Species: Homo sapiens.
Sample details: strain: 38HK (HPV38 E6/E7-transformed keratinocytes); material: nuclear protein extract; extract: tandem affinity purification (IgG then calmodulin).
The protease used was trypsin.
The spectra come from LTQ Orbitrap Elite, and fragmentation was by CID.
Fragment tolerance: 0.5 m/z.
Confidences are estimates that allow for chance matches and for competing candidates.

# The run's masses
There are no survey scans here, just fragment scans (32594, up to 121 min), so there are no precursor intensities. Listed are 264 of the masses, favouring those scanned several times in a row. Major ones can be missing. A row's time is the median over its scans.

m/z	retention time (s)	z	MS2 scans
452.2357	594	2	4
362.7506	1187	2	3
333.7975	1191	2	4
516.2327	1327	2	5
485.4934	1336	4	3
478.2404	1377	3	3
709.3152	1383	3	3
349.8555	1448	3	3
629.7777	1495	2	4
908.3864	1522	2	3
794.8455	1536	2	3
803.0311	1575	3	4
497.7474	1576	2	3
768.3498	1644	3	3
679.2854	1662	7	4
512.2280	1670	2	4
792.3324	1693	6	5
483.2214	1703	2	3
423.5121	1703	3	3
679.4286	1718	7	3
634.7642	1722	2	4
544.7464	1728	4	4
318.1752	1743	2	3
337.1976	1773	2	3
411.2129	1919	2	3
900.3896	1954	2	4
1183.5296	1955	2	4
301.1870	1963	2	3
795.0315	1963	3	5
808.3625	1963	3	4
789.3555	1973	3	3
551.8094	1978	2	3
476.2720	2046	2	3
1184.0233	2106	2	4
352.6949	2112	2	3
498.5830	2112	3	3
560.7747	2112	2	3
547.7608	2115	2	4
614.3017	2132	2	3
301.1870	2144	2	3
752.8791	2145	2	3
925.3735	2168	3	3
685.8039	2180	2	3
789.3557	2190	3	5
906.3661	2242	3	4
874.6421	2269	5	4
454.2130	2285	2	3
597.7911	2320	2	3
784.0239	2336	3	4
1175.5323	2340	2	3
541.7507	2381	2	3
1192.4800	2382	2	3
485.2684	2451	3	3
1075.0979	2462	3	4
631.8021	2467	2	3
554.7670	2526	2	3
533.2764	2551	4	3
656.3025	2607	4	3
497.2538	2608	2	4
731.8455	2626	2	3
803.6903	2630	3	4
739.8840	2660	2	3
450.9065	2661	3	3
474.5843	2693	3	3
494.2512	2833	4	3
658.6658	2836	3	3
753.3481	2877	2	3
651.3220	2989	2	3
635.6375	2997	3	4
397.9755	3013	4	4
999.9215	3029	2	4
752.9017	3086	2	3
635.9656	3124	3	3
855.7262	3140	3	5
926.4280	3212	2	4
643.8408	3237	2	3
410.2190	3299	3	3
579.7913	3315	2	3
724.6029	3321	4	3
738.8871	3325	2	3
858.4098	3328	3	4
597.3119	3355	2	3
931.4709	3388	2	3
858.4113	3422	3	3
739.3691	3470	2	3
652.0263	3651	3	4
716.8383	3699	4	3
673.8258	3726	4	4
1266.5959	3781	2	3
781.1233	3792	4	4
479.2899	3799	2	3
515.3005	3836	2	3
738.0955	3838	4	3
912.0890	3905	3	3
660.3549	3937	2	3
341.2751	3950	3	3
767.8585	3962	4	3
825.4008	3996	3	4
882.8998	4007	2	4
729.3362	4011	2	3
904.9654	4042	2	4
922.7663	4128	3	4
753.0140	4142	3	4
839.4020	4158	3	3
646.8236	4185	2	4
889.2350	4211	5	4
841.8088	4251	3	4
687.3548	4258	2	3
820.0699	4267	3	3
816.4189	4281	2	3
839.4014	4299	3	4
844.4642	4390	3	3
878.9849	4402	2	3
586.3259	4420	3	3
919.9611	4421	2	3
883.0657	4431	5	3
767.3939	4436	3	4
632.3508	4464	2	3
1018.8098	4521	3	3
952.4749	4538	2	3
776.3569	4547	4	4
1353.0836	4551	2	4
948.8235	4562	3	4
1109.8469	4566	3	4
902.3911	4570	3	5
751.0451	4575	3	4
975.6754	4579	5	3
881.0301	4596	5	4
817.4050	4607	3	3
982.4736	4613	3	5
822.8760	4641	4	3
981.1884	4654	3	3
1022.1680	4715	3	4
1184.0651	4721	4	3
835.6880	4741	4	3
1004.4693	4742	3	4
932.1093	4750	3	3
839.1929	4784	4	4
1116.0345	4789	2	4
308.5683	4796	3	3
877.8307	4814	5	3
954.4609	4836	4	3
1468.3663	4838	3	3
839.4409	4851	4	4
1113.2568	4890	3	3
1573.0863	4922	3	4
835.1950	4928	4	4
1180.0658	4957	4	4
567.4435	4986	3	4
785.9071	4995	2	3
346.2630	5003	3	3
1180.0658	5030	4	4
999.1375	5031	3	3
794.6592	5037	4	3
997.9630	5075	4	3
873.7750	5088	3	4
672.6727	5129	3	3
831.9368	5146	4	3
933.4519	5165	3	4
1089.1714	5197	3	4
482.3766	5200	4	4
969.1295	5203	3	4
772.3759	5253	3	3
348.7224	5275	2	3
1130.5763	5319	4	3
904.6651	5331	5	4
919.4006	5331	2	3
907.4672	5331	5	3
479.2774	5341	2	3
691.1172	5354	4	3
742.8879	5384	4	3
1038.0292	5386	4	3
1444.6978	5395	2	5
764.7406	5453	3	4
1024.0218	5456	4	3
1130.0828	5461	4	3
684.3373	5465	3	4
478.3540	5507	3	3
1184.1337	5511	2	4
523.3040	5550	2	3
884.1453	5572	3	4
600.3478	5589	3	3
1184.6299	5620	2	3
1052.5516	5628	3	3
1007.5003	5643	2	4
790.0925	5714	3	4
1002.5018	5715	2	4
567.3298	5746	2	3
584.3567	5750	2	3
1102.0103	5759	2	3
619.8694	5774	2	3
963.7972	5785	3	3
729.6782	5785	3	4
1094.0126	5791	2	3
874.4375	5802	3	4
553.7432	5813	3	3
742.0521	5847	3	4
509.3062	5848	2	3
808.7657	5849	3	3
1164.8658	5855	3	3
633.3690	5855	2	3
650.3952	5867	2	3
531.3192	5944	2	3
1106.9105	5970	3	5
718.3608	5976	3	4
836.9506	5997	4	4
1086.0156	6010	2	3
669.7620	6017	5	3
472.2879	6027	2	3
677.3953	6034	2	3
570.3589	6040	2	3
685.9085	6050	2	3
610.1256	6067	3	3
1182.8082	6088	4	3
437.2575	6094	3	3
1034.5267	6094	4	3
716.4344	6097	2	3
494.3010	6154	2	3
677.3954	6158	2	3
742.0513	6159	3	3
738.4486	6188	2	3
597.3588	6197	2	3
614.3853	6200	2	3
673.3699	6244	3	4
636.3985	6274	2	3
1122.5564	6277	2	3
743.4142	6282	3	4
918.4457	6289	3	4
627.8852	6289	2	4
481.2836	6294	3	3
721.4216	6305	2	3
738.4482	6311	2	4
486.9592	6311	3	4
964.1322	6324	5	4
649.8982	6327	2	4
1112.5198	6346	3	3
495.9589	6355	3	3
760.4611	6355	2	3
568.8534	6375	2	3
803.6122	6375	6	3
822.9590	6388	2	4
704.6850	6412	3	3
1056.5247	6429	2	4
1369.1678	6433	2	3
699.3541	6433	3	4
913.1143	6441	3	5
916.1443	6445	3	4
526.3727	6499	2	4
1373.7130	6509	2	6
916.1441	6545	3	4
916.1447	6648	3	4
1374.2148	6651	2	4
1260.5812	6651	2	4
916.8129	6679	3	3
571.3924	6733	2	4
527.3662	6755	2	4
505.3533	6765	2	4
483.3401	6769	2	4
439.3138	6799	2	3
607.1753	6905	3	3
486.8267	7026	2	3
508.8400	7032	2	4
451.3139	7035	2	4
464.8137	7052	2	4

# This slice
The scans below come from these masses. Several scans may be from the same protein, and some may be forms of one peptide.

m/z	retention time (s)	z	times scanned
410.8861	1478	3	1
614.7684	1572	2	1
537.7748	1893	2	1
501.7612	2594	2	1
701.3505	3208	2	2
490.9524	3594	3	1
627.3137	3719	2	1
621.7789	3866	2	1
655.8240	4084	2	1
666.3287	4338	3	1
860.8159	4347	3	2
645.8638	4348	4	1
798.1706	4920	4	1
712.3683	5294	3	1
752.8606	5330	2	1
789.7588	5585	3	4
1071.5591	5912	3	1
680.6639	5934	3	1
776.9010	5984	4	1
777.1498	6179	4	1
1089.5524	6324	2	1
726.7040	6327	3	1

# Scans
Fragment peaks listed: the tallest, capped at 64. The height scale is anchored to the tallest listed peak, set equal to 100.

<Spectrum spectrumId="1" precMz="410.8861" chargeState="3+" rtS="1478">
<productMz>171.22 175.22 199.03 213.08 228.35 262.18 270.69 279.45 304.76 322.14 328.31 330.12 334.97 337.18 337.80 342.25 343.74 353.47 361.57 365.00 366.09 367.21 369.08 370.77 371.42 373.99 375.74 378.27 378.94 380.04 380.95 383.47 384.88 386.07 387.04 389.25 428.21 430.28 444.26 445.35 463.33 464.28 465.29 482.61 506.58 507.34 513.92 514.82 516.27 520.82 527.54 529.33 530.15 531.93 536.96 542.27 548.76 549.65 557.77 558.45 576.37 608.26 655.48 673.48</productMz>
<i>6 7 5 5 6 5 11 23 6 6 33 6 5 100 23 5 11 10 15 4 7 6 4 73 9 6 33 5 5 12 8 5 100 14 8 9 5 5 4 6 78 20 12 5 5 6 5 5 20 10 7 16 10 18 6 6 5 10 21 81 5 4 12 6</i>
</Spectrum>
Fragment assignments: [(463.33, "y4"), (576.37, "y5 +I"), (673.48, "y6 +P"), (337.18, "y6 2+"), (342.25, "b3 +RQG"), (558.45, "b5 +TD"), (655.48, "b6 +P"), (328.31, "b6 2+"), (384.88, "b7 2+ +I"), (270.69, "b5-H2O 2+"), (375.74, "b7-H2O 2+"), (464.28, "y4 isotope")]
Peptide candidates:
  RQGTDPISQTK, high, 99%
From: Kinesin light chain 4 (KLC4, Q9NSK0)

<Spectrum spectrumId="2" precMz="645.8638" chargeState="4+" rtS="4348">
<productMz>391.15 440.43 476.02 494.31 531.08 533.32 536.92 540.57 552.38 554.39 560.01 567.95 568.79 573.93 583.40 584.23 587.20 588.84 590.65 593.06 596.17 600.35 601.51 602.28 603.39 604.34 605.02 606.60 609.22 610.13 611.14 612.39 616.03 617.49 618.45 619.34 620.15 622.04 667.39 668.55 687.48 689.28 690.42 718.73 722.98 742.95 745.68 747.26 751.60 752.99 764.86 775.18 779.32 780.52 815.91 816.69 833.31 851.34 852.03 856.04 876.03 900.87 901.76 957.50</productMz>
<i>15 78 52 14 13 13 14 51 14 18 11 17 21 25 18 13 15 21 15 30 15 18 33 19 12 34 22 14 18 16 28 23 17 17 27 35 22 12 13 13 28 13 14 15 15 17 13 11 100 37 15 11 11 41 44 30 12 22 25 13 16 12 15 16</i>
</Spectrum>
Fragment assignments: [(687.48, "y12 2+"), (722.98, "y13 2+ +A"), (751.60, "y14 2+ +G"), (815.91, "y15 2+ +E"), (957.50, "y18 2+ +IVA"), (554.39, "b4"), (667.39, "b5 +I"), (780.52, "b6 +I"), (440.43, "b7 2+ +V"), (476.02, "b8 2+ +A"), (540.57, "b9 2+ +E"), (604.34, "b11 2+ +GA"), (718.73, "b13 2+ +ID"), (833.31, "b15 2+ +TQ")]
Peptide candidates:
  [Carbamidomethyl]-RLNIIIVAEGAIDTQNKPITSEK, low, 55%
  none of these, low, 45%
From: ATP-dependent 6-phosphofructokinase, platelet type (PFKP, Q01813), if the peptide is right

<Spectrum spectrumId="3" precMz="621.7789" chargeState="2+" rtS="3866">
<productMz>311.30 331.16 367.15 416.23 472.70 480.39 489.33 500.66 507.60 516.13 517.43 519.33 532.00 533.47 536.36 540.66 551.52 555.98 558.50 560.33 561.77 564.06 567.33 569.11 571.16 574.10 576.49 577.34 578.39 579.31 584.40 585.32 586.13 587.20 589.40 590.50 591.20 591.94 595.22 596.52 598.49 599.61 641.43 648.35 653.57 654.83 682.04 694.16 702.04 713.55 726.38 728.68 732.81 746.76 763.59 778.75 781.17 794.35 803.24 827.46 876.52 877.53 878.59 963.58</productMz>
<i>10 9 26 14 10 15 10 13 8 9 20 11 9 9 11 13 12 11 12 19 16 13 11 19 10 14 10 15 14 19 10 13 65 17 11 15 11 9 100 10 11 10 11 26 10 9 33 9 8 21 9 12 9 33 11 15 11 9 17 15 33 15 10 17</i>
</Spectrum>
Fragment assignments: [(367.15, "y4"), (480.39, "y5 +L"), (595.22, "y6 +D"), (726.38, "y7 +M"), (827.46, "y8 +T"), (416.23, "b5"), (517.43, "b6 +T"), (648.35, "b7 +M"), (876.52, "b9 +DL"), (963.58, "b10 +S"), (311.30, "b4-H2O"), (877.53, "b9 isotope")]
Peptide candidates:
  GLSASTMDLSSSS, high, 99%
From: Kinesin light chain 4 (KLC4, Q9NSK0)

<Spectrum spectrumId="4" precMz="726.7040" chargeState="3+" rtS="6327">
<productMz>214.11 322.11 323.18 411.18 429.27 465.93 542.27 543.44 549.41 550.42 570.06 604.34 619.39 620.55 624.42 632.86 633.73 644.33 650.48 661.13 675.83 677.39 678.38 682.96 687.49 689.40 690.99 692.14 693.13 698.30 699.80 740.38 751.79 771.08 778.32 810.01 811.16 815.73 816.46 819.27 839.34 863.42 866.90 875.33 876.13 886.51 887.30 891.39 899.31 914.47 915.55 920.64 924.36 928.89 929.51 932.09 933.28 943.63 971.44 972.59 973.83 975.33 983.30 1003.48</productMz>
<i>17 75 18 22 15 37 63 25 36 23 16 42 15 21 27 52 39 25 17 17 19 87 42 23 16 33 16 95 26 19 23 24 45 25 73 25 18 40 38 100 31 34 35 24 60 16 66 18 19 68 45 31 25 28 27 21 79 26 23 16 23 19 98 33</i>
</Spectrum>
Fragment assignments: [(322.11, "y2 +FR"), (549.41, "y4 +NL"), (677.39, "y6 +GA"), (778.32, "y7 +T"), (891.39, "y8 +L"), (604.34, "y12 2+"), (632.86, "y13 2+ +G"), (689.40, "y14 2+ +I"), (819.27, "y16 2+ +C[Carbamidomethyl]V"), (875.33, "y17 2+ +L"), (983.30, "y19 2+ +TN"), (214.11, "b2 +[Carbamyl]-GI"), (429.27, "b4 +TN"), (542.27, "b5 +L"), (914.47, "b8 +C[Carbamidomethyl]VI"), (971.44, "b9 +G"), (644.33, "b13 2+"), (751.79, "b15 2+ +LT"), (815.73, "b17 2+ +GA"), (928.89, "b19 2+ +NL"), (810.01, "y16-H2O 2+"), (411.18, "b4-H2O"), (771.08, "b16-H2O 2+"), (863.42, "b18-H2O 2+"), (886.51, "a8"), (543.44, "b5 isotope"), (678.38, "y6 isotope"), (915.55, "b8 isotope"), (972.59, "b9 isotope")]
Peptide candidates:
  [Carbamyl]-GITNLC[Carbamidomethyl]VIGGDGSLTGANLFR, medium, 80%
  [Carbamyl]-GITNLC[Carbamidomethyl]VIGGDGSLTGANIFR, very low, 10%
These differ only by I and L, which have the same mass.
From: ATP-dependent 6-phosphofructokinase, platelet type (PFKP, Q01813) (or a close relative)

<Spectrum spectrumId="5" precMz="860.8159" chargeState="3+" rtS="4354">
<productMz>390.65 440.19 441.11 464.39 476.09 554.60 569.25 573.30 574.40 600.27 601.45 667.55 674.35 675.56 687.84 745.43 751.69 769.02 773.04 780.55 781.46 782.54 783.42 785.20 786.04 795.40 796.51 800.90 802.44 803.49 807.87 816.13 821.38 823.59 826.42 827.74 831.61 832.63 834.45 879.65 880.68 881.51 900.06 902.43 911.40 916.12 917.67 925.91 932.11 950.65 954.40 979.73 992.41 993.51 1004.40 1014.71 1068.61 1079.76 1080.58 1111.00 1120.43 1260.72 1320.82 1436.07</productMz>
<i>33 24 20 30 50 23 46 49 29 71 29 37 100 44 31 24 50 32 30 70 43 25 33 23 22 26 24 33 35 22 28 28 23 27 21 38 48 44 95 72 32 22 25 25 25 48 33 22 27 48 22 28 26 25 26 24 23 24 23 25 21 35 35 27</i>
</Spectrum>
Fragment assignments: [(464.39, "y4"), (674.35, "y6 +PI"), (802.44, "y7 +K"), (573.30, "y10 2+ +TQN"), (1260.72, "y11 +D"), (687.84, "y12 2+ +I"), (751.69, "y14 2+ +GA"), (816.13, "y15 2+ +E"), (667.55, "b5"), (780.55, "b6 +I"), (879.65, "b7 +V"), (950.65, "b8 +A"), (476.09, "b8 2+"), (1079.76, "b9 +E"), (1320.82, "b12 +GAI"), (769.02, "b14 2+ +DT"), (954.40, "b17 2+ +QNK"), (781.46, "b6 isotope"), (803.49, "y7 isotope"), (880.68, "b7 isotope")]
Peptide candidates:
  [Carbamidomethyl]-RLNIIIVAEGAIDTQNKPITSEK, low, 55%
  none of these, low, 45%
From: ATP-dependent 6-phosphofructokinase, platelet type (PFKP, Q01813), if the peptide is right

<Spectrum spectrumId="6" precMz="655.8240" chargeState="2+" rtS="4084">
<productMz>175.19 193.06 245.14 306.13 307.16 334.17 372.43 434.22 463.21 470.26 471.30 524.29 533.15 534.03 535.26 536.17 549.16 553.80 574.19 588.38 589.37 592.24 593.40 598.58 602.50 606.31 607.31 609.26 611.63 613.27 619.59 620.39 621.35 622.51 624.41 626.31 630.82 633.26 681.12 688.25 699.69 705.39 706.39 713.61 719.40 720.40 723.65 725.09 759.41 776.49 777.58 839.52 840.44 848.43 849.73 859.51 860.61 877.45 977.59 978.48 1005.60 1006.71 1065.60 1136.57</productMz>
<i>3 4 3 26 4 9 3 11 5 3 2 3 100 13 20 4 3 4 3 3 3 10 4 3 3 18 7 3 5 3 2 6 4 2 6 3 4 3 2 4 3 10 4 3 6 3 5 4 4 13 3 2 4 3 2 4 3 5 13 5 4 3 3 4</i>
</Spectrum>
Fragment assignments: [(175.19, "y1 +R"), (306.13, "y2 +M"), (434.22, "y3 +Q"), (535.26, "y4 +T"), (606.31, "y5 +A"), (719.40, "y6 +I"), (848.43, "y7 +E"), (977.59, "y8 +E"), (334.17, "b2 +[Carbamidomethyl]-YL"), (463.21, "b3 +E"), (592.24, "b4 +E"), (705.39, "b5 +I"), (776.49, "b6 +A"), (877.45, "b7 +T"), (1005.60, "b8 +Q"), (1136.57, "b9 +M"), (588.38, "y5-H2O"), (574.19, "b4-H2O"), (859.51, "b7-H2O"), (193.06, "a1"), (536.17, "y4 isotope"), (593.40, "b4 isotope"), (607.31, "y5 isotope"), (706.39, "b5 isotope"), (720.40, "y6 isotope"), (777.58, "b6 isotope"), (978.48, "y8 isotope"), (1006.71, "b8 isotope")]
Peptide candidates:
  [Carbamidomethyl]-YLEEIATQMR, medium, 75%
  none of these, very low, 25%
From: ATP-dependent 6-phosphofructokinase, platelet type (PFKP, Q01813), if the peptide is right

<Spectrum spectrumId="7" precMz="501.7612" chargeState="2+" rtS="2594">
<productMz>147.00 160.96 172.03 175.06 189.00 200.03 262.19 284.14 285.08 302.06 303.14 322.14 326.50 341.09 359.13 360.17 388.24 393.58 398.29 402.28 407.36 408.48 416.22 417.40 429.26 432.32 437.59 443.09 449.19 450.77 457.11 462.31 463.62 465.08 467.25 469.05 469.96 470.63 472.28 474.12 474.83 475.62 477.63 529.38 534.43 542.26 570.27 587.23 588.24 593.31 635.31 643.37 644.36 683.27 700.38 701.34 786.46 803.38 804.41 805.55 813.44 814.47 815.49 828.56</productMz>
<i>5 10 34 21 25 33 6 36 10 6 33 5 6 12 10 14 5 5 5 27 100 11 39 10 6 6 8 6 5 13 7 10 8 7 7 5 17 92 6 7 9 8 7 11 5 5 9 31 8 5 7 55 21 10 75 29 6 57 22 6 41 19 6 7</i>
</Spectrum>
Fragment assignments: [(175.06, "y1 +R"), (303.14, "y2 +Q"), (416.22, "y3 +L"), (529.38, "y4 +L"), (643.37, "y5 +N"), (322.14, "y5 2+"), (803.38, "y6 +C[Carbamidomethyl]"), (402.28, "y6 2+"), (200.03, "b2 +[Carbamidomethyl]-AA"), (360.17, "b3 +C[Carbamidomethyl]"), (474.12, "b4 +N"), (587.23, "b5 +L"), (700.38, "b6 +L"), (398.29, "y3-H2O"), (786.46, "y6-NH3"), (457.11, "b4-NH3"), (570.27, "b5-NH3"), (683.27, "b6-NH3"), (172.03, "a2"), (417.40, "y3 isotope"), (588.24, "b5 isotope"), (644.36, "y5 isotope"), (701.34, "b6 isotope"), (804.41, "y6 isotope")]
Peptide candidates:
  [Carbamidomethyl]-AAC[Carbamidomethyl]NLLQR, fairly high, 85%
  none of these, very low, 15%
From: ATP-dependent 6-phosphofructokinase, platelet type (PFKP, Q01813)

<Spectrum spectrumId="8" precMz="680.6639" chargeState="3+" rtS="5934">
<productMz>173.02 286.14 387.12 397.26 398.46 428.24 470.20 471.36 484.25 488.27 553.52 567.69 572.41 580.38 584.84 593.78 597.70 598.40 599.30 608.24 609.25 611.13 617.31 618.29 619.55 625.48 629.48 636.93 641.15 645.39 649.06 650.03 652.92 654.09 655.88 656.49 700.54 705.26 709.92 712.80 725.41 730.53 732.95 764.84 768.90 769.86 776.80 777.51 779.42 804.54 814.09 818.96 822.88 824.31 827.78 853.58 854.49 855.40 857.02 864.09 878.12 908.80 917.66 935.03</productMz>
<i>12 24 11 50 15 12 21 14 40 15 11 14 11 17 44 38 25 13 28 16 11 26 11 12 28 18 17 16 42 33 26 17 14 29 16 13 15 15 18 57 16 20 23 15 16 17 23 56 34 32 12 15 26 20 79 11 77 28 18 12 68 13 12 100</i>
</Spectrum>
Fragment assignments: [(397.26, "y3 +SYK"), (484.25, "y4 +S"), (725.41, "y6 +QI"), (854.49, "y7 +E"), (598.40, "y10 2+ +NNI"), (655.88, "y11 2+ +D"), (712.80, "y12 2+ +I"), (827.78, "y14 2+ +TE"), (878.12, "y15 2+ +T"), (173.02, "b1 +[Carbamyl]-E"), (286.14, "b2 +L"), (488.27, "b4 +TT"), (617.31, "b5 +E"), (593.78, "b10 2+"), (580.38, "y5-NH3"), (599.30, "b5-H2O"), (584.84, "b10-H2O 2+"), (398.46, "y3 isotope"), (855.40, "y7 isotope")]
Peptide candidates:
  [Carbamyl]-ELTTEIDNNIEQISSYK, fairly high, 90%
From: Keratin, type I cytoskeletal 10 (KRT10, P13645) (or a close relative)

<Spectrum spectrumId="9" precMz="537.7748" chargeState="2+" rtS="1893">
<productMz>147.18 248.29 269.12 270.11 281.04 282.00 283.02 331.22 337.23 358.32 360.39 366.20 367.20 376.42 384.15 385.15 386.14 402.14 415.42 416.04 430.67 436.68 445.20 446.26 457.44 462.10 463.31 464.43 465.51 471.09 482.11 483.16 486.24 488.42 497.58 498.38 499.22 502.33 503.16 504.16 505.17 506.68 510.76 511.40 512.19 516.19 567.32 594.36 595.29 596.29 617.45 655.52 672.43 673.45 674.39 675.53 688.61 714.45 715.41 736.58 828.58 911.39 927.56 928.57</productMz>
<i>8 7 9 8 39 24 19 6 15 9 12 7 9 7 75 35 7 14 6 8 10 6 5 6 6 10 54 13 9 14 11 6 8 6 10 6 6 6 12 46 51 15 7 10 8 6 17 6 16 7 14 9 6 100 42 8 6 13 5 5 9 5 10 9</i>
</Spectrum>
Compared with scan 1, this peptide measures about 156.10 Da lighter. Recurring here: that scan's y4, y6 and y6 2+. Shifted by that mass: that scan's b5 to 402.14 (b4 here), b6 to 499.22 (b5 here).
Fragment assignments: [(147.18, "y1 +K"), (248.29, "y2 +T"), (376.42, "y3 +Q"), (463.31, "y4 +S"), (673.45, "y6 +PI"), (337.23, "y6 2+"), (402.14, "b4"), (499.22, "b5 +P"), (358.32, "y3-H2O"), (446.26, "y4-NH3"), (269.12, "b3-H2O"), (384.15, "b4-H2O"), (482.11, "b5-NH3"), (594.36, "b6-H2O"), (595.29, "b6-NH3"), (911.39, "b9-NH3"), (464.43, "y4 isotope"), (596.29, "b6-NH3 isotope"), (674.39, "y6 isotope")]
Peptide candidates:
  QGTDPISQTK, high, 99%
From: Kinesin light chain 4 (KLC4, Q9NSK0)

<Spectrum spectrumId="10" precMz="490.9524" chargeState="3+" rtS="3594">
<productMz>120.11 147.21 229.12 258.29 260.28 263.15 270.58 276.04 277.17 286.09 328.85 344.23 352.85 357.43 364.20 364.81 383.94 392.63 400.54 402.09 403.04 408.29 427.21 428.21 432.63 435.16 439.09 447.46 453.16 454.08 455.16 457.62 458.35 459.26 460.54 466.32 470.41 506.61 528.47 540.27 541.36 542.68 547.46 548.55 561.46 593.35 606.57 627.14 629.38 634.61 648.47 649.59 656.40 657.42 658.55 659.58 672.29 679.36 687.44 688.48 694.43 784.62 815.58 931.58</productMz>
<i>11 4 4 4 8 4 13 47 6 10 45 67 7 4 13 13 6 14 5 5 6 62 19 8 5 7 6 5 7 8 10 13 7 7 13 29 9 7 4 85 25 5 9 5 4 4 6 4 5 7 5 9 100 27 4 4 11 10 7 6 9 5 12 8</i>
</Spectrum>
Fragment assignments: [(147.21, "y1 +K"), (260.28, "y2 +L"), (656.40, "y6"), (328.85, "y6 2+"), (784.62, "y7 +Q"), (392.63, "y7 2+"), (931.58, "y8 +F"), (466.32, "y8 2+"), (629.38, "y11 2+ +NVI"), (427.21, "b3 +[Carbamidomethyl]-RNV"), (540.27, "b4 +I"), (270.58, "b4 2+"), (687.44, "b5 +F"), (344.23, "b5 2+"), (815.58, "b6 +Q"), (408.29, "b6 2+"), (606.57, "b10 2+"), (120.11, "Imm-F"), (541.36, "b4 isotope"), (657.42, "y6 isotope")]
Peptide candidates:
  [Carbamidomethyl]-RNVIFQPVAELK, medium, 65%
  none of these, very low, 35%
From: ATP-dependent 6-phosphofructokinase, platelet type (PFKP, Q01813), if the peptide is right

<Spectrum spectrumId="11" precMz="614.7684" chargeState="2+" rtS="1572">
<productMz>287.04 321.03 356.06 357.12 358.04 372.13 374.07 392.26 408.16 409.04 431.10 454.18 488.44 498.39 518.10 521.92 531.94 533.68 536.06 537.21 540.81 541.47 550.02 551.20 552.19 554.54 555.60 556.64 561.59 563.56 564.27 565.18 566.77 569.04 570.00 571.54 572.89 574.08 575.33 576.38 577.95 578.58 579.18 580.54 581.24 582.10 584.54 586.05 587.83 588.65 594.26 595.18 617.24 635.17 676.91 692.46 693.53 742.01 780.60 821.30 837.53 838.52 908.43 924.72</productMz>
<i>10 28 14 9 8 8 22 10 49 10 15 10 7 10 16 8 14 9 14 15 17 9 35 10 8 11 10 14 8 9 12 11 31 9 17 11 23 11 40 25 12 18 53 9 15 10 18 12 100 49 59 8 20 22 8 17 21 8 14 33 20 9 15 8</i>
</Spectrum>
Fragment assignments: [(321.03, "y3 +SSK"), (408.16, "y4 +S"), (537.21, "y5 +E"), (594.26, "y6 +G"), (837.53, "y9 +GSV"), (550.02, "y12 2+ +SSS"), (392.26, "b4"), (536.06, "b6 +GS"), (635.17, "b7 +V"), (692.46, "b8 +G"), (821.30, "b9 +E"), (908.43, "b10 +S"), (287.04, "b3-H2O"), (374.07, "b4-H2O"), (431.10, "b5-H2O"), (518.10, "b6-H2O"), (617.24, "b7-H2O"), (409.04, "y4 isotope"), (595.18, "y6 isotope"), (838.52, "y9 isotope")]
Peptide candidates:
  [Carbamyl]-SSSSGSVGESSSK, fairly high, 90%
From: Keratin, type I cytoskeletal 10 (KRT10, P13645) (or a close relative)

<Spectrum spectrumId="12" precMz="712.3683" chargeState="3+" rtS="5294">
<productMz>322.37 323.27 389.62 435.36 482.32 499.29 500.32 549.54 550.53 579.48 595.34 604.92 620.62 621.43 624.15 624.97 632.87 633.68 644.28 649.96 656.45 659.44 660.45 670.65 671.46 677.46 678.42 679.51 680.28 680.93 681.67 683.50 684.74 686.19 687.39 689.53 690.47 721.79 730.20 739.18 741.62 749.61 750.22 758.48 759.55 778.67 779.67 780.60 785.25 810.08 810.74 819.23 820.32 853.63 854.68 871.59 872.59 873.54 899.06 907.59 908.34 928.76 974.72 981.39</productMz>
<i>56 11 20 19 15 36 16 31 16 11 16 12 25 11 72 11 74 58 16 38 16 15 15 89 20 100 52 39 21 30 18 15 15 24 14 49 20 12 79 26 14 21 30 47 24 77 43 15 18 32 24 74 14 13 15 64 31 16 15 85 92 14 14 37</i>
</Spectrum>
Fragment assignments: [(322.37, "y2 +FR"), (435.36, "y3 +L"), (549.54, "y4 +N"), (620.62, "y5 +A"), (677.46, "y6 +G"), (778.67, "y7 +T"), (632.87, "y13 2+"), (689.53, "y14 2+ +I"), (739.18, "y15 2+ +V"), (819.23, "y16 2+ +C[Carbamidomethyl]"), (499.29, "b5"), (659.44, "b6 +C[Carbamidomethyl]"), (871.59, "b8 +VI"), (928.76, "b9 +G"), (579.48, "b12 2+ +GDG"), (730.20, "b15 2+ +SLT"), (907.59, "b19 2+"), (981.39, "b20 2+ +F"), (660.45, "y6-NH3"), (482.32, "b5-NH3"), (853.63, "b8-H2O"), (670.65, "b14-H2O 2+"), (749.61, "b16-H2O 2+"), (758.48, "b7 or b16 2+"), (500.32, "b5 isotope"), (621.43, "y5 isotope"), (678.42, "y6 isotope"), (779.67, "y7 isotope"), (872.59, "b8 isotope")]
Peptide candidates:
  GITNLC[Carbamidomethyl]VIGGDGSLTGANLFR, low, 50%
  GITNLC[Carbamidomethyl]VIGGDGSLTGANIFR, low, 50%
These differ only by I and L, which have the same mass.
From: ATP-dependent 6-phosphofructokinase, platelet type (PFKP, Q01813) (or a close relative)

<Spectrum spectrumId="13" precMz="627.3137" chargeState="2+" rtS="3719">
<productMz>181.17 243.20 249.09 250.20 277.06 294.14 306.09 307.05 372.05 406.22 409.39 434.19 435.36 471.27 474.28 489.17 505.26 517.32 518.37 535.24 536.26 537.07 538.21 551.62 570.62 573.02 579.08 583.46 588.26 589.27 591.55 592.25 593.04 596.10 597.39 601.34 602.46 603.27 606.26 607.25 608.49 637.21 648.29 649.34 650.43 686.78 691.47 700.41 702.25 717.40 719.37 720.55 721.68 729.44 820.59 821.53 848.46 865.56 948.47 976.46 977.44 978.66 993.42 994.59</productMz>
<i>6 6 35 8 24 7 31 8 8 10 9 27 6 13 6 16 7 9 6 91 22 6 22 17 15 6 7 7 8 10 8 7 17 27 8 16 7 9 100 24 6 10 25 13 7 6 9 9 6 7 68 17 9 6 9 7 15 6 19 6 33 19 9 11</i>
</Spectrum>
Fragment assignments: [(306.09, "y2 +MR"), (434.19, "y3 +Q"), (606.26, "y5 +AT"), (719.37, "y6 +I"), (848.46, "y7 +E"), (977.44, "y8 +E"), (489.17, "y8 2+"), (277.06, "b2 +YL"), (406.22, "b3 +E"), (648.29, "b5 +EI"), (948.47, "b8 +ATQ"), (588.26, "y5-H2O"), (589.27, "y5-NH3"), (249.09, "a2"), (517.32, "y4-H2O or b4-H2O"), (535.24, "y4 or b4"), (435.36, "y3 isotope"), (607.25, "y5 isotope"), (649.34, "b5 isotope"), (720.55, "y6 isotope")]
Peptide candidates:
  YLEEIATQMR, high, 99%
From: ATP-dependent 6-phosphofructokinase, platelet type (PFKP, Q01813)

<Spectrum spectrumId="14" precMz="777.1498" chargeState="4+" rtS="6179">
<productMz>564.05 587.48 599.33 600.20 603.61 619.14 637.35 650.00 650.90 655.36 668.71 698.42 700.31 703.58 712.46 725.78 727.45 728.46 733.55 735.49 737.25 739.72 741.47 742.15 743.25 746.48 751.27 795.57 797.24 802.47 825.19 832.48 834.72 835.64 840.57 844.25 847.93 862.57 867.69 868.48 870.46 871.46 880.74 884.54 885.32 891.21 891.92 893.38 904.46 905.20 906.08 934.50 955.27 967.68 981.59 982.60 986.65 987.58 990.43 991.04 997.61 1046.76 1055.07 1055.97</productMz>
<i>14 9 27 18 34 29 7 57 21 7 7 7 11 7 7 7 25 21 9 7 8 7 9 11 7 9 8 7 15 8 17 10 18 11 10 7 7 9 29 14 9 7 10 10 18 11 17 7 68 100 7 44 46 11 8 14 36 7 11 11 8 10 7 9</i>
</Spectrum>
Fragment assignments: [(904.46, "y17 2+"), (603.61, "y17 3+"), (955.27, "y18 2+ +T"), (990.43, "y19 2+ +A"), (1055.07, "y20 2+ +E"), (587.48, "b6"), (700.31, "b7 +I"), (884.54, "b9 +AL"), (997.61, "b10 +L"), (650.00, "b13 2+ +EAT")]
Peptide candidates:
  MGVEAVIALLEATPDTPAC[Carbamidomethyl]VVSLN[Deamidated]GNHAVR, very low, 30%
  MGVEAVIALLEATPDTPAC[Carbamidomethyl]VVSLNGN[Deamidated]HAVR, very low, 10%
  none of these, low, 60%
Same sequence; the site is what is uncertain.
From: ATP-dependent 6-phosphofructokinase, platelet type (PFKP, Q01813), if the peptide is right

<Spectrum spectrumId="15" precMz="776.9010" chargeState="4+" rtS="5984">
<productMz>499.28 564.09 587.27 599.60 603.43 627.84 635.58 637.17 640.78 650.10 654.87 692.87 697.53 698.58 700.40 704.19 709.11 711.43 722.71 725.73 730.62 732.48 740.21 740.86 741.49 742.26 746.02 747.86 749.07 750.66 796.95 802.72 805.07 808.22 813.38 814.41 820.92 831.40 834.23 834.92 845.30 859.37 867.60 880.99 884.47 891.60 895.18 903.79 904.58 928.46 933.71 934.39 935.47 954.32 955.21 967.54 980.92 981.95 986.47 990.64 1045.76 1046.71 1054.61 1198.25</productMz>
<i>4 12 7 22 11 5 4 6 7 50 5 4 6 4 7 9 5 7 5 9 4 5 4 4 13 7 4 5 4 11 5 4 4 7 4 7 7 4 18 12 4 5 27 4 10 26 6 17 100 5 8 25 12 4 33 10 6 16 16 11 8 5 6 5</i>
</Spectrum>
Fragment assignments: [(967.54, "y9"), (903.79, "y17 2+"), (1054.61, "y20 2+ +EAT"), (587.27, "b6"), (700.40, "b7 +I"), (884.47, "b9 +AL"), (564.09, "b11 2+ +LE"), (599.60, "b12 2+ +A"), (650.10, "b13 2+ +T")]
Peptide candidates:
  MGVEAVIALLEATPDTPAC[Carbamidomethyl]VVSLNGNHAVR, fairly high, 90%
From: ATP-dependent 6-phosphofructokinase, platelet type (PFKP, Q01813)

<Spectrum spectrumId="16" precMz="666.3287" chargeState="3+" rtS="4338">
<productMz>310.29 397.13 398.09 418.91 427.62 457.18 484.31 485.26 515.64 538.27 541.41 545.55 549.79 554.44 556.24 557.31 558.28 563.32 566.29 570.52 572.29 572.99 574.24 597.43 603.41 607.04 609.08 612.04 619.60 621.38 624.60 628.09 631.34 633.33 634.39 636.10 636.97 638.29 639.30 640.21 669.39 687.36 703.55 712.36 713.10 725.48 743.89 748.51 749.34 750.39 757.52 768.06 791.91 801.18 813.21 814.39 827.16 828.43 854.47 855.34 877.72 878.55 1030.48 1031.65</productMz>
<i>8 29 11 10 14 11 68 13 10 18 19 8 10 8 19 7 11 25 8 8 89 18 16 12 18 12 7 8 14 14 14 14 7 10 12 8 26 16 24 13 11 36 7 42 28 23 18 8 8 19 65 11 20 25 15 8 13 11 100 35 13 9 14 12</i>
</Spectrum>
Against scan 8, this peptide measures about 43.01 Da lighter. Shared peaks include that scan's y3, y4, y6, y7 and y12 2+. Moved by the same mass, divided by the ion's charge: scan 8's b5 to 574.24, b10 2+ to 572.29.
Fragment assignments: [(310.29, "y2 +YK"), (397.13, "y3 +S"), (484.31, "y4 +S"), (597.43, "y5 +I"), (725.48, "y6 +Q"), (854.47, "y7 +E"), (541.41, "y9 2+ +NI"), (712.36, "y12 2+ +IDN"), (574.24, "b5"), (687.36, "b6 +I"), (1030.48, "b9 +DNN"), (572.29, "b10 2+ +I"), (636.97, "b11 2+ +E"), (757.52, "b13 2+ +QI"), (801.18, "b14 2+ +S"), (703.55, "y12-H2O 2+"), (556.24, "b5-H2O"), (669.39, "b6-H2O"), (748.51, "b13-H2O 2+"), (791.91, "b14-H2O 2+"), (485.26, "y4 isotope"), (557.31, "b5-H2O isotope"), (855.34, "y7 isotope"), (1031.65, "b9 isotope")]
Peptide candidates:
  ELTTEIDNNIEQISSYK, high, 99%
From: Keratin, type I cytoskeletal 10 (KRT10, P13645) (or a close relative)

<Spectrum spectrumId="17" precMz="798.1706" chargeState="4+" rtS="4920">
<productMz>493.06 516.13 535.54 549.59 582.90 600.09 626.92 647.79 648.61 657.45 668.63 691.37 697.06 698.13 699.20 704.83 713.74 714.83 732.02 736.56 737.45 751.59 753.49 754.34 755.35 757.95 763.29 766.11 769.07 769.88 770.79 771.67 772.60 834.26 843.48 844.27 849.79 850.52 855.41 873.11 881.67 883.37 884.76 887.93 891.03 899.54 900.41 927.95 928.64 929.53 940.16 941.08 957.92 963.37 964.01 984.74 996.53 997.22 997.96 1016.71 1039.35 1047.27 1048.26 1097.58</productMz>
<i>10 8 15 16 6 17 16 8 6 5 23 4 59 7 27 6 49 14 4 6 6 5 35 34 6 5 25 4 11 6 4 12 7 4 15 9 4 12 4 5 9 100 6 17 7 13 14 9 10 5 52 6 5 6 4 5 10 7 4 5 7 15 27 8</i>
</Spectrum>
Fragment assignments: [(668.63, "y13 2+"), (697.06, "y14 2+ +G"), (753.49, "y15 2+ +I"), (883.37, "y17 2+ +C[Carbamidomethyl]V"), (626.92, "y18 3+ +L"), (996.53, "y19 2+ +N"), (1047.27, "y20 2+ +T"), (493.06, "b9 2+"), (1097.58, "b10 +I"), (549.59, "b10 2+"), (600.09, "b11 2+ +T"), (713.74, "b13 2+ +NL"), (927.95, "b17 2+"), (899.54, "b16 2+ or a8")]
Peptide candidates:
  AAC[Carbamidomethyl]NLLQRGITNLC[Carbamidomethyl]VIGGDGSLTGANLFRK, high, 99%
From: ATP-dependent 6-phosphofructokinase, platelet type (PFKP, Q01813)

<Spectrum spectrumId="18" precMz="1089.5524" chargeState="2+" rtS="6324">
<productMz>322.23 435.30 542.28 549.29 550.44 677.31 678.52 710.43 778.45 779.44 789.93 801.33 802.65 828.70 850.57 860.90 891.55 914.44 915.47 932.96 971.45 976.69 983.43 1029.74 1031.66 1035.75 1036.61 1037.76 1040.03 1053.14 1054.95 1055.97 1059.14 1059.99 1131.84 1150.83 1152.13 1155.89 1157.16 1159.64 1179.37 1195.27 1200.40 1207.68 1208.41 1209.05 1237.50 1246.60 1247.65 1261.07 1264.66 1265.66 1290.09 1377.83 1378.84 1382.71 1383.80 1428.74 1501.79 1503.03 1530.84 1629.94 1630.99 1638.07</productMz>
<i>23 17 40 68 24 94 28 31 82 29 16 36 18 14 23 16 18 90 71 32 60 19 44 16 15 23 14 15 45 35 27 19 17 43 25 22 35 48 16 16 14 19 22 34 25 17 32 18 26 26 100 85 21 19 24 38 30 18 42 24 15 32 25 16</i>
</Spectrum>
Fragment assignments: [(322.23, "y2 +FR"), (435.30, "y3 +L"), (549.29, "y4 +N"), (677.31, "y6 +GA"), (778.45, "y7 +T"), (891.55, "y8 +L"), (1207.68, "y12"), (1264.66, "y13 +G"), (1377.83, "y14 +I"), (932.96, "y18 2+"), (983.43, "y19 2+ +T"), (1040.03, "y20 2+ +I"), (542.28, "b5"), (801.33, "b7 +C[Carbamidomethyl]V"), (914.44, "b8 +I"), (971.45, "b9 +G"), (1501.79, "b15"), (1246.60, "y13-H2O"), (1247.65, "y13-NH3"), (550.44, "y4 isotope"), (779.44, "y7 isotope"), (1265.66, "y13 isotope")]
Peptide candidates:
  [Carbamyl]-GITNLC[Carbamidomethyl]VIGGDGSLTGANLFR, medium, 80%
  [Carbamyl]-GITNLC[Carbamidomethyl]VIGGDGSLTGANIFR, very low, 10%
These differ only by I and L, which have the same mass.
From: ATP-dependent 6-phosphofructokinase, platelet type (PFKP, Q01813) (or a close relative)

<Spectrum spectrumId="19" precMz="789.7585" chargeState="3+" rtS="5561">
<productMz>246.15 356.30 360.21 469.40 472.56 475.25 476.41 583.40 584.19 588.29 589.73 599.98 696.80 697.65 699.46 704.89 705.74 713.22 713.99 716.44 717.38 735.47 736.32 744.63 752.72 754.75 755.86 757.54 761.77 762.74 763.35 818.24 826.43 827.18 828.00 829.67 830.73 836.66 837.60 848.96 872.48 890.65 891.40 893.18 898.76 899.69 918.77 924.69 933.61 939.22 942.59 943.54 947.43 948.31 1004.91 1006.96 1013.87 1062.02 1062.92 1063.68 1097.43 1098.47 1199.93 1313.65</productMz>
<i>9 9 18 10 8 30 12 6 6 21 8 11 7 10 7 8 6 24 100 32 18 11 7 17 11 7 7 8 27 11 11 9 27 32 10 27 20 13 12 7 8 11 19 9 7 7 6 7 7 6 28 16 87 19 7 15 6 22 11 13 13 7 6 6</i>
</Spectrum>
Fragment assignments: [(246.15, "y2 +AR"), (360.21, "y3 +N"), (475.25, "y4 +D"), (588.29, "y5 +I"), (716.44, "y6 +Q"), (942.59, "y8 +LL"), (735.47, "y13 2+"), (836.66, "y15 2+ +TT"), (893.18, "y16 2+ +L"), (1006.96, "y18 2+ +LN"), (356.30, "b3 +NQI"), (469.40, "b4 +L"), (583.40, "b5 +N"), (599.98, "b11 2+"), (826.43, "b15 2+"), (890.65, "b16 2+ +Q"), (947.43, "b17 2+ +I"), (1062.02, "b19 2+ +DN"), (1097.43, "b20 2+ +A"), (699.46, "y6-NH3"), (924.69, "y8-H2O"), (476.41, "y4 isotope"), (717.38, "y6 isotope"), (943.54, "y8 isotope")]
Peptide candidates:
  NQILNLTTDNANILLQIDNAR, high, 99%
From: Keratin, type I cytoskeletal 10 (KRT10, P13645) (or a close relative)

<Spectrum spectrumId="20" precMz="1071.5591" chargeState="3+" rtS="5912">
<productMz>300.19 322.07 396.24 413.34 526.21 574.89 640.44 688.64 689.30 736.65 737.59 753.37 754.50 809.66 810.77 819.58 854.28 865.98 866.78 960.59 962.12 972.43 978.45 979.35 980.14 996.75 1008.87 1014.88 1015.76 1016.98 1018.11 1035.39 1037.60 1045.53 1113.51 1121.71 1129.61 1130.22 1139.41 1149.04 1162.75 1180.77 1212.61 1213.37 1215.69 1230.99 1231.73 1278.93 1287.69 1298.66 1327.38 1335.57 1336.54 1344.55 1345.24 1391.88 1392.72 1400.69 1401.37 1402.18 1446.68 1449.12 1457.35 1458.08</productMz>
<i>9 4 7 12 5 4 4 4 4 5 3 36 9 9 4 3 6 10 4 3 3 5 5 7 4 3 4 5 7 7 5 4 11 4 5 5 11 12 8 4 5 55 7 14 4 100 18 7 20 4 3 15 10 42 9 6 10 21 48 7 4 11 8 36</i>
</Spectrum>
Fragment assignments: [(322.07, "y2 +FR"), (574.89, "y10 2+"), (809.66, "y14 2+"), (865.98, "y15 2+ +L"), (1129.61, "y20 2+"), (1230.99, "y22 2+ +TT"), (1344.55, "y24 2+ +NL"), (1400.69, "y25 2+ +L"), (1457.35, "y26 2+ +I"), (300.19, "b2 +[Carbamidomethyl]-NQ"), (413.34, "b3 +I"), (526.21, "b4 +L"), (640.44, "b5 +N"), (753.37, "b6 +L"), (396.24, "b3-NH3"), (1335.57, "y24-H2O 2+ or y24-NH3 2+"), (754.50, "b6 isotope")]
Peptide candidates:
  [Carbamidomethyl]-NQILNLTTDNANILLQIDNARLAADDFR, medium, 75%
  none of these, very low, 25%
From: Keratin, type I cytoskeletal 10 (KRT10, P13645) (or a close relative), if the peptide is right

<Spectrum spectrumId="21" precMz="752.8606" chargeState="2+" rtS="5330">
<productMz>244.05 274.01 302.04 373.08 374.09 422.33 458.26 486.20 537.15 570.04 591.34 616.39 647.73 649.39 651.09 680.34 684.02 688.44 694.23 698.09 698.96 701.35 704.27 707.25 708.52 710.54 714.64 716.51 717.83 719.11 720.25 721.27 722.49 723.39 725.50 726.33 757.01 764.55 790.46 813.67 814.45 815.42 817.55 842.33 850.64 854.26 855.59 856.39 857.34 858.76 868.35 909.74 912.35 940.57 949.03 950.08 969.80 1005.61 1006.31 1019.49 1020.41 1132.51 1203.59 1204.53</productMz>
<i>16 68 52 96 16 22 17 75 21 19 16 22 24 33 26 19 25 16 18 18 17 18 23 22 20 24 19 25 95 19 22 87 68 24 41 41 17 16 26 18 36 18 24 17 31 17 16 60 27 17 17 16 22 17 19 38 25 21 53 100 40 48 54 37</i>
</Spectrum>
Fragment assignments: [(422.33, "y4"), (537.15, "y5 +D"), (856.39, "y8 +DGF"), (1019.49, "y9 +Y"), (1132.51, "y10 +I"), (1203.59, "y11 +A"), (302.04, "b2 +[Carbamidomethyl]-ML"), (373.08, "b3 +A"), (486.20, "b4 +I"), (649.39, "b5 +Y"), (274.01, "a2"), (458.26, "a4"), (374.09, "b3 isotope"), (857.34, "y8 isotope"), (1020.41, "y9 isotope"), (1204.53, "y11 isotope")]
Peptide candidates:
  [Carbamidomethyl]-MLAIYDGFDGFAK, low, 50%
  M[Carbamidomethyl]LAIYDGFDGFAK, very low, 20%
  none of these, very low, 30%
Same sequence; the site is what is uncertain.
From: ATP-dependent 6-phosphofructokinase, platelet type (PFKP, Q01813), if the peptide is right

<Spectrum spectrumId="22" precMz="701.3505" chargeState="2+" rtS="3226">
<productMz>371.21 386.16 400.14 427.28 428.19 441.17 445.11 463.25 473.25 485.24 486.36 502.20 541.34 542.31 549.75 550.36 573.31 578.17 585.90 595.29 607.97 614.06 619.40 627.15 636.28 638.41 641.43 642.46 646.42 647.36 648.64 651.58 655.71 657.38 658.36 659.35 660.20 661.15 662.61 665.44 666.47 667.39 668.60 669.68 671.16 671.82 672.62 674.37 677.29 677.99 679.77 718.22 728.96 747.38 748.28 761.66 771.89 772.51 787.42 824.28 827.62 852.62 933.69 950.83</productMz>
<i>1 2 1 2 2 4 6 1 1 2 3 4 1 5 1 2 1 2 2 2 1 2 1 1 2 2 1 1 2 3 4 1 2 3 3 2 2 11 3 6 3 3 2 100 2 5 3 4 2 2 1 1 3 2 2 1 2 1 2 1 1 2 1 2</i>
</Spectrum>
Fragment assignments: no ion series assigned
Peptide candidates: unidentified

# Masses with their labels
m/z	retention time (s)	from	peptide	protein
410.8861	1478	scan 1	RQGTDPISQTK	KLC4
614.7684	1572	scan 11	[Carbamyl]-SSSSGSVGESSSK	KRT10 (or a close relative)
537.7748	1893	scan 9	QGTDPISQTK	KLC4
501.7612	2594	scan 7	[Carbamidomethyl]-AAC[Carbamidomethyl]NLLQR	PFKP
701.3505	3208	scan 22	unknown	-
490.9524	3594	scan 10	[Carbamidomethyl]-RNVIFQPVAELK (uncertain)	PFKP, if the peptide is right
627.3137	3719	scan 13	YLEEIATQMR	PFKP
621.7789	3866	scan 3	GLSASTMDLSSSS	KLC4
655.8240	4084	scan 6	[Carbamidomethyl]-YLEEIATQMR (uncertain)	PFKP, if the peptide is right
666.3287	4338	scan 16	ELTTEIDNNIEQISSYK	KRT10 (or a close relative)
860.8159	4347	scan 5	[Carbamidomethyl]-RLNIIIVAEGAIDTQNKPITSEK (uncertain)	PFKP, if the peptide is right
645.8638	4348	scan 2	[Carbamidomethyl]-RLNIIIVAEGAIDTQNKPITSEK (uncertain)	PFKP, if the peptide is right
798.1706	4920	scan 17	AAC[Carbamidomethyl]NLLQRGITNLC[Carbamidomethyl]VIGGDGSLTGANLFRK	PFKP
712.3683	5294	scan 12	GITNLC[Carbamidomethyl]VIGGDGSLTGANLFR (I or L uncertain)	PFKP (or a close relative)
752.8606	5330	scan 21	[Carbamidomethyl]-MLAIYDGFDGFAK (uncertain)	PFKP, if the peptide is right
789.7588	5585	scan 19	NQILNLTTDNANILLQIDNAR	KRT10 (or a close relative)
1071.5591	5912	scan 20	[Carbamidomethyl]-NQILNLTTDNANILLQIDNARLAADDFR (uncertain)	KRT10 (or a close relative), if the peptide is right
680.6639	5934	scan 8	[Carbamyl]-ELTTEIDNNIEQISSYK	KRT10 (or a close relative)
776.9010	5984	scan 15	MGVEAVIALLEATPDTPAC[Carbamidomethyl]VVSLNGNHAVR	PFKP
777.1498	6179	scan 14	MGVEAVIALLEATPDTPAC[Carbamidomethyl]VVSLN[Deamidated]GNHAVR (only a guess)	PFKP, if the peptide is right
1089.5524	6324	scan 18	[Carbamyl]-GITNLC[Carbamidomethyl]VIGGDGSLTGANLFR (I or L uncertain)	PFKP (or a close relative)
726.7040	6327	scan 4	[Carbamyl]-GITNLC[Carbamidomethyl]VIGGDGSLTGANLFR (I or L uncertain)	PFKP (or a close relative)

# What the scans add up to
- Scans 1, 3 and 9: 3 peptides of Kinesin light chain 4 (KLC4, Q9NSK0). These scans cover residues 495-505 and 607-619 of its 619 residues.
- Scans 4, 7, 12, 13, 15, 17 and 18: 5 peptides of ATP-dependent 6-phosphofructokinase, platelet type (PFKP, Q01813). These scans cover residues 110-139, 325-354 and 487-496 of its 784 residues. 1 of the peptides could also come from a close relative. Scans 2, 5, 6, 10, 14 and 21 may belong here too.
- Scans 8, 11, 16 and 19: 3 peptides of Keratin, type I cytoskeletal 10 (KRT10, P13645). These scans cover residues 208-228, 346-362 and 568-580 of its 584 residues. Scan 20 may belong here too.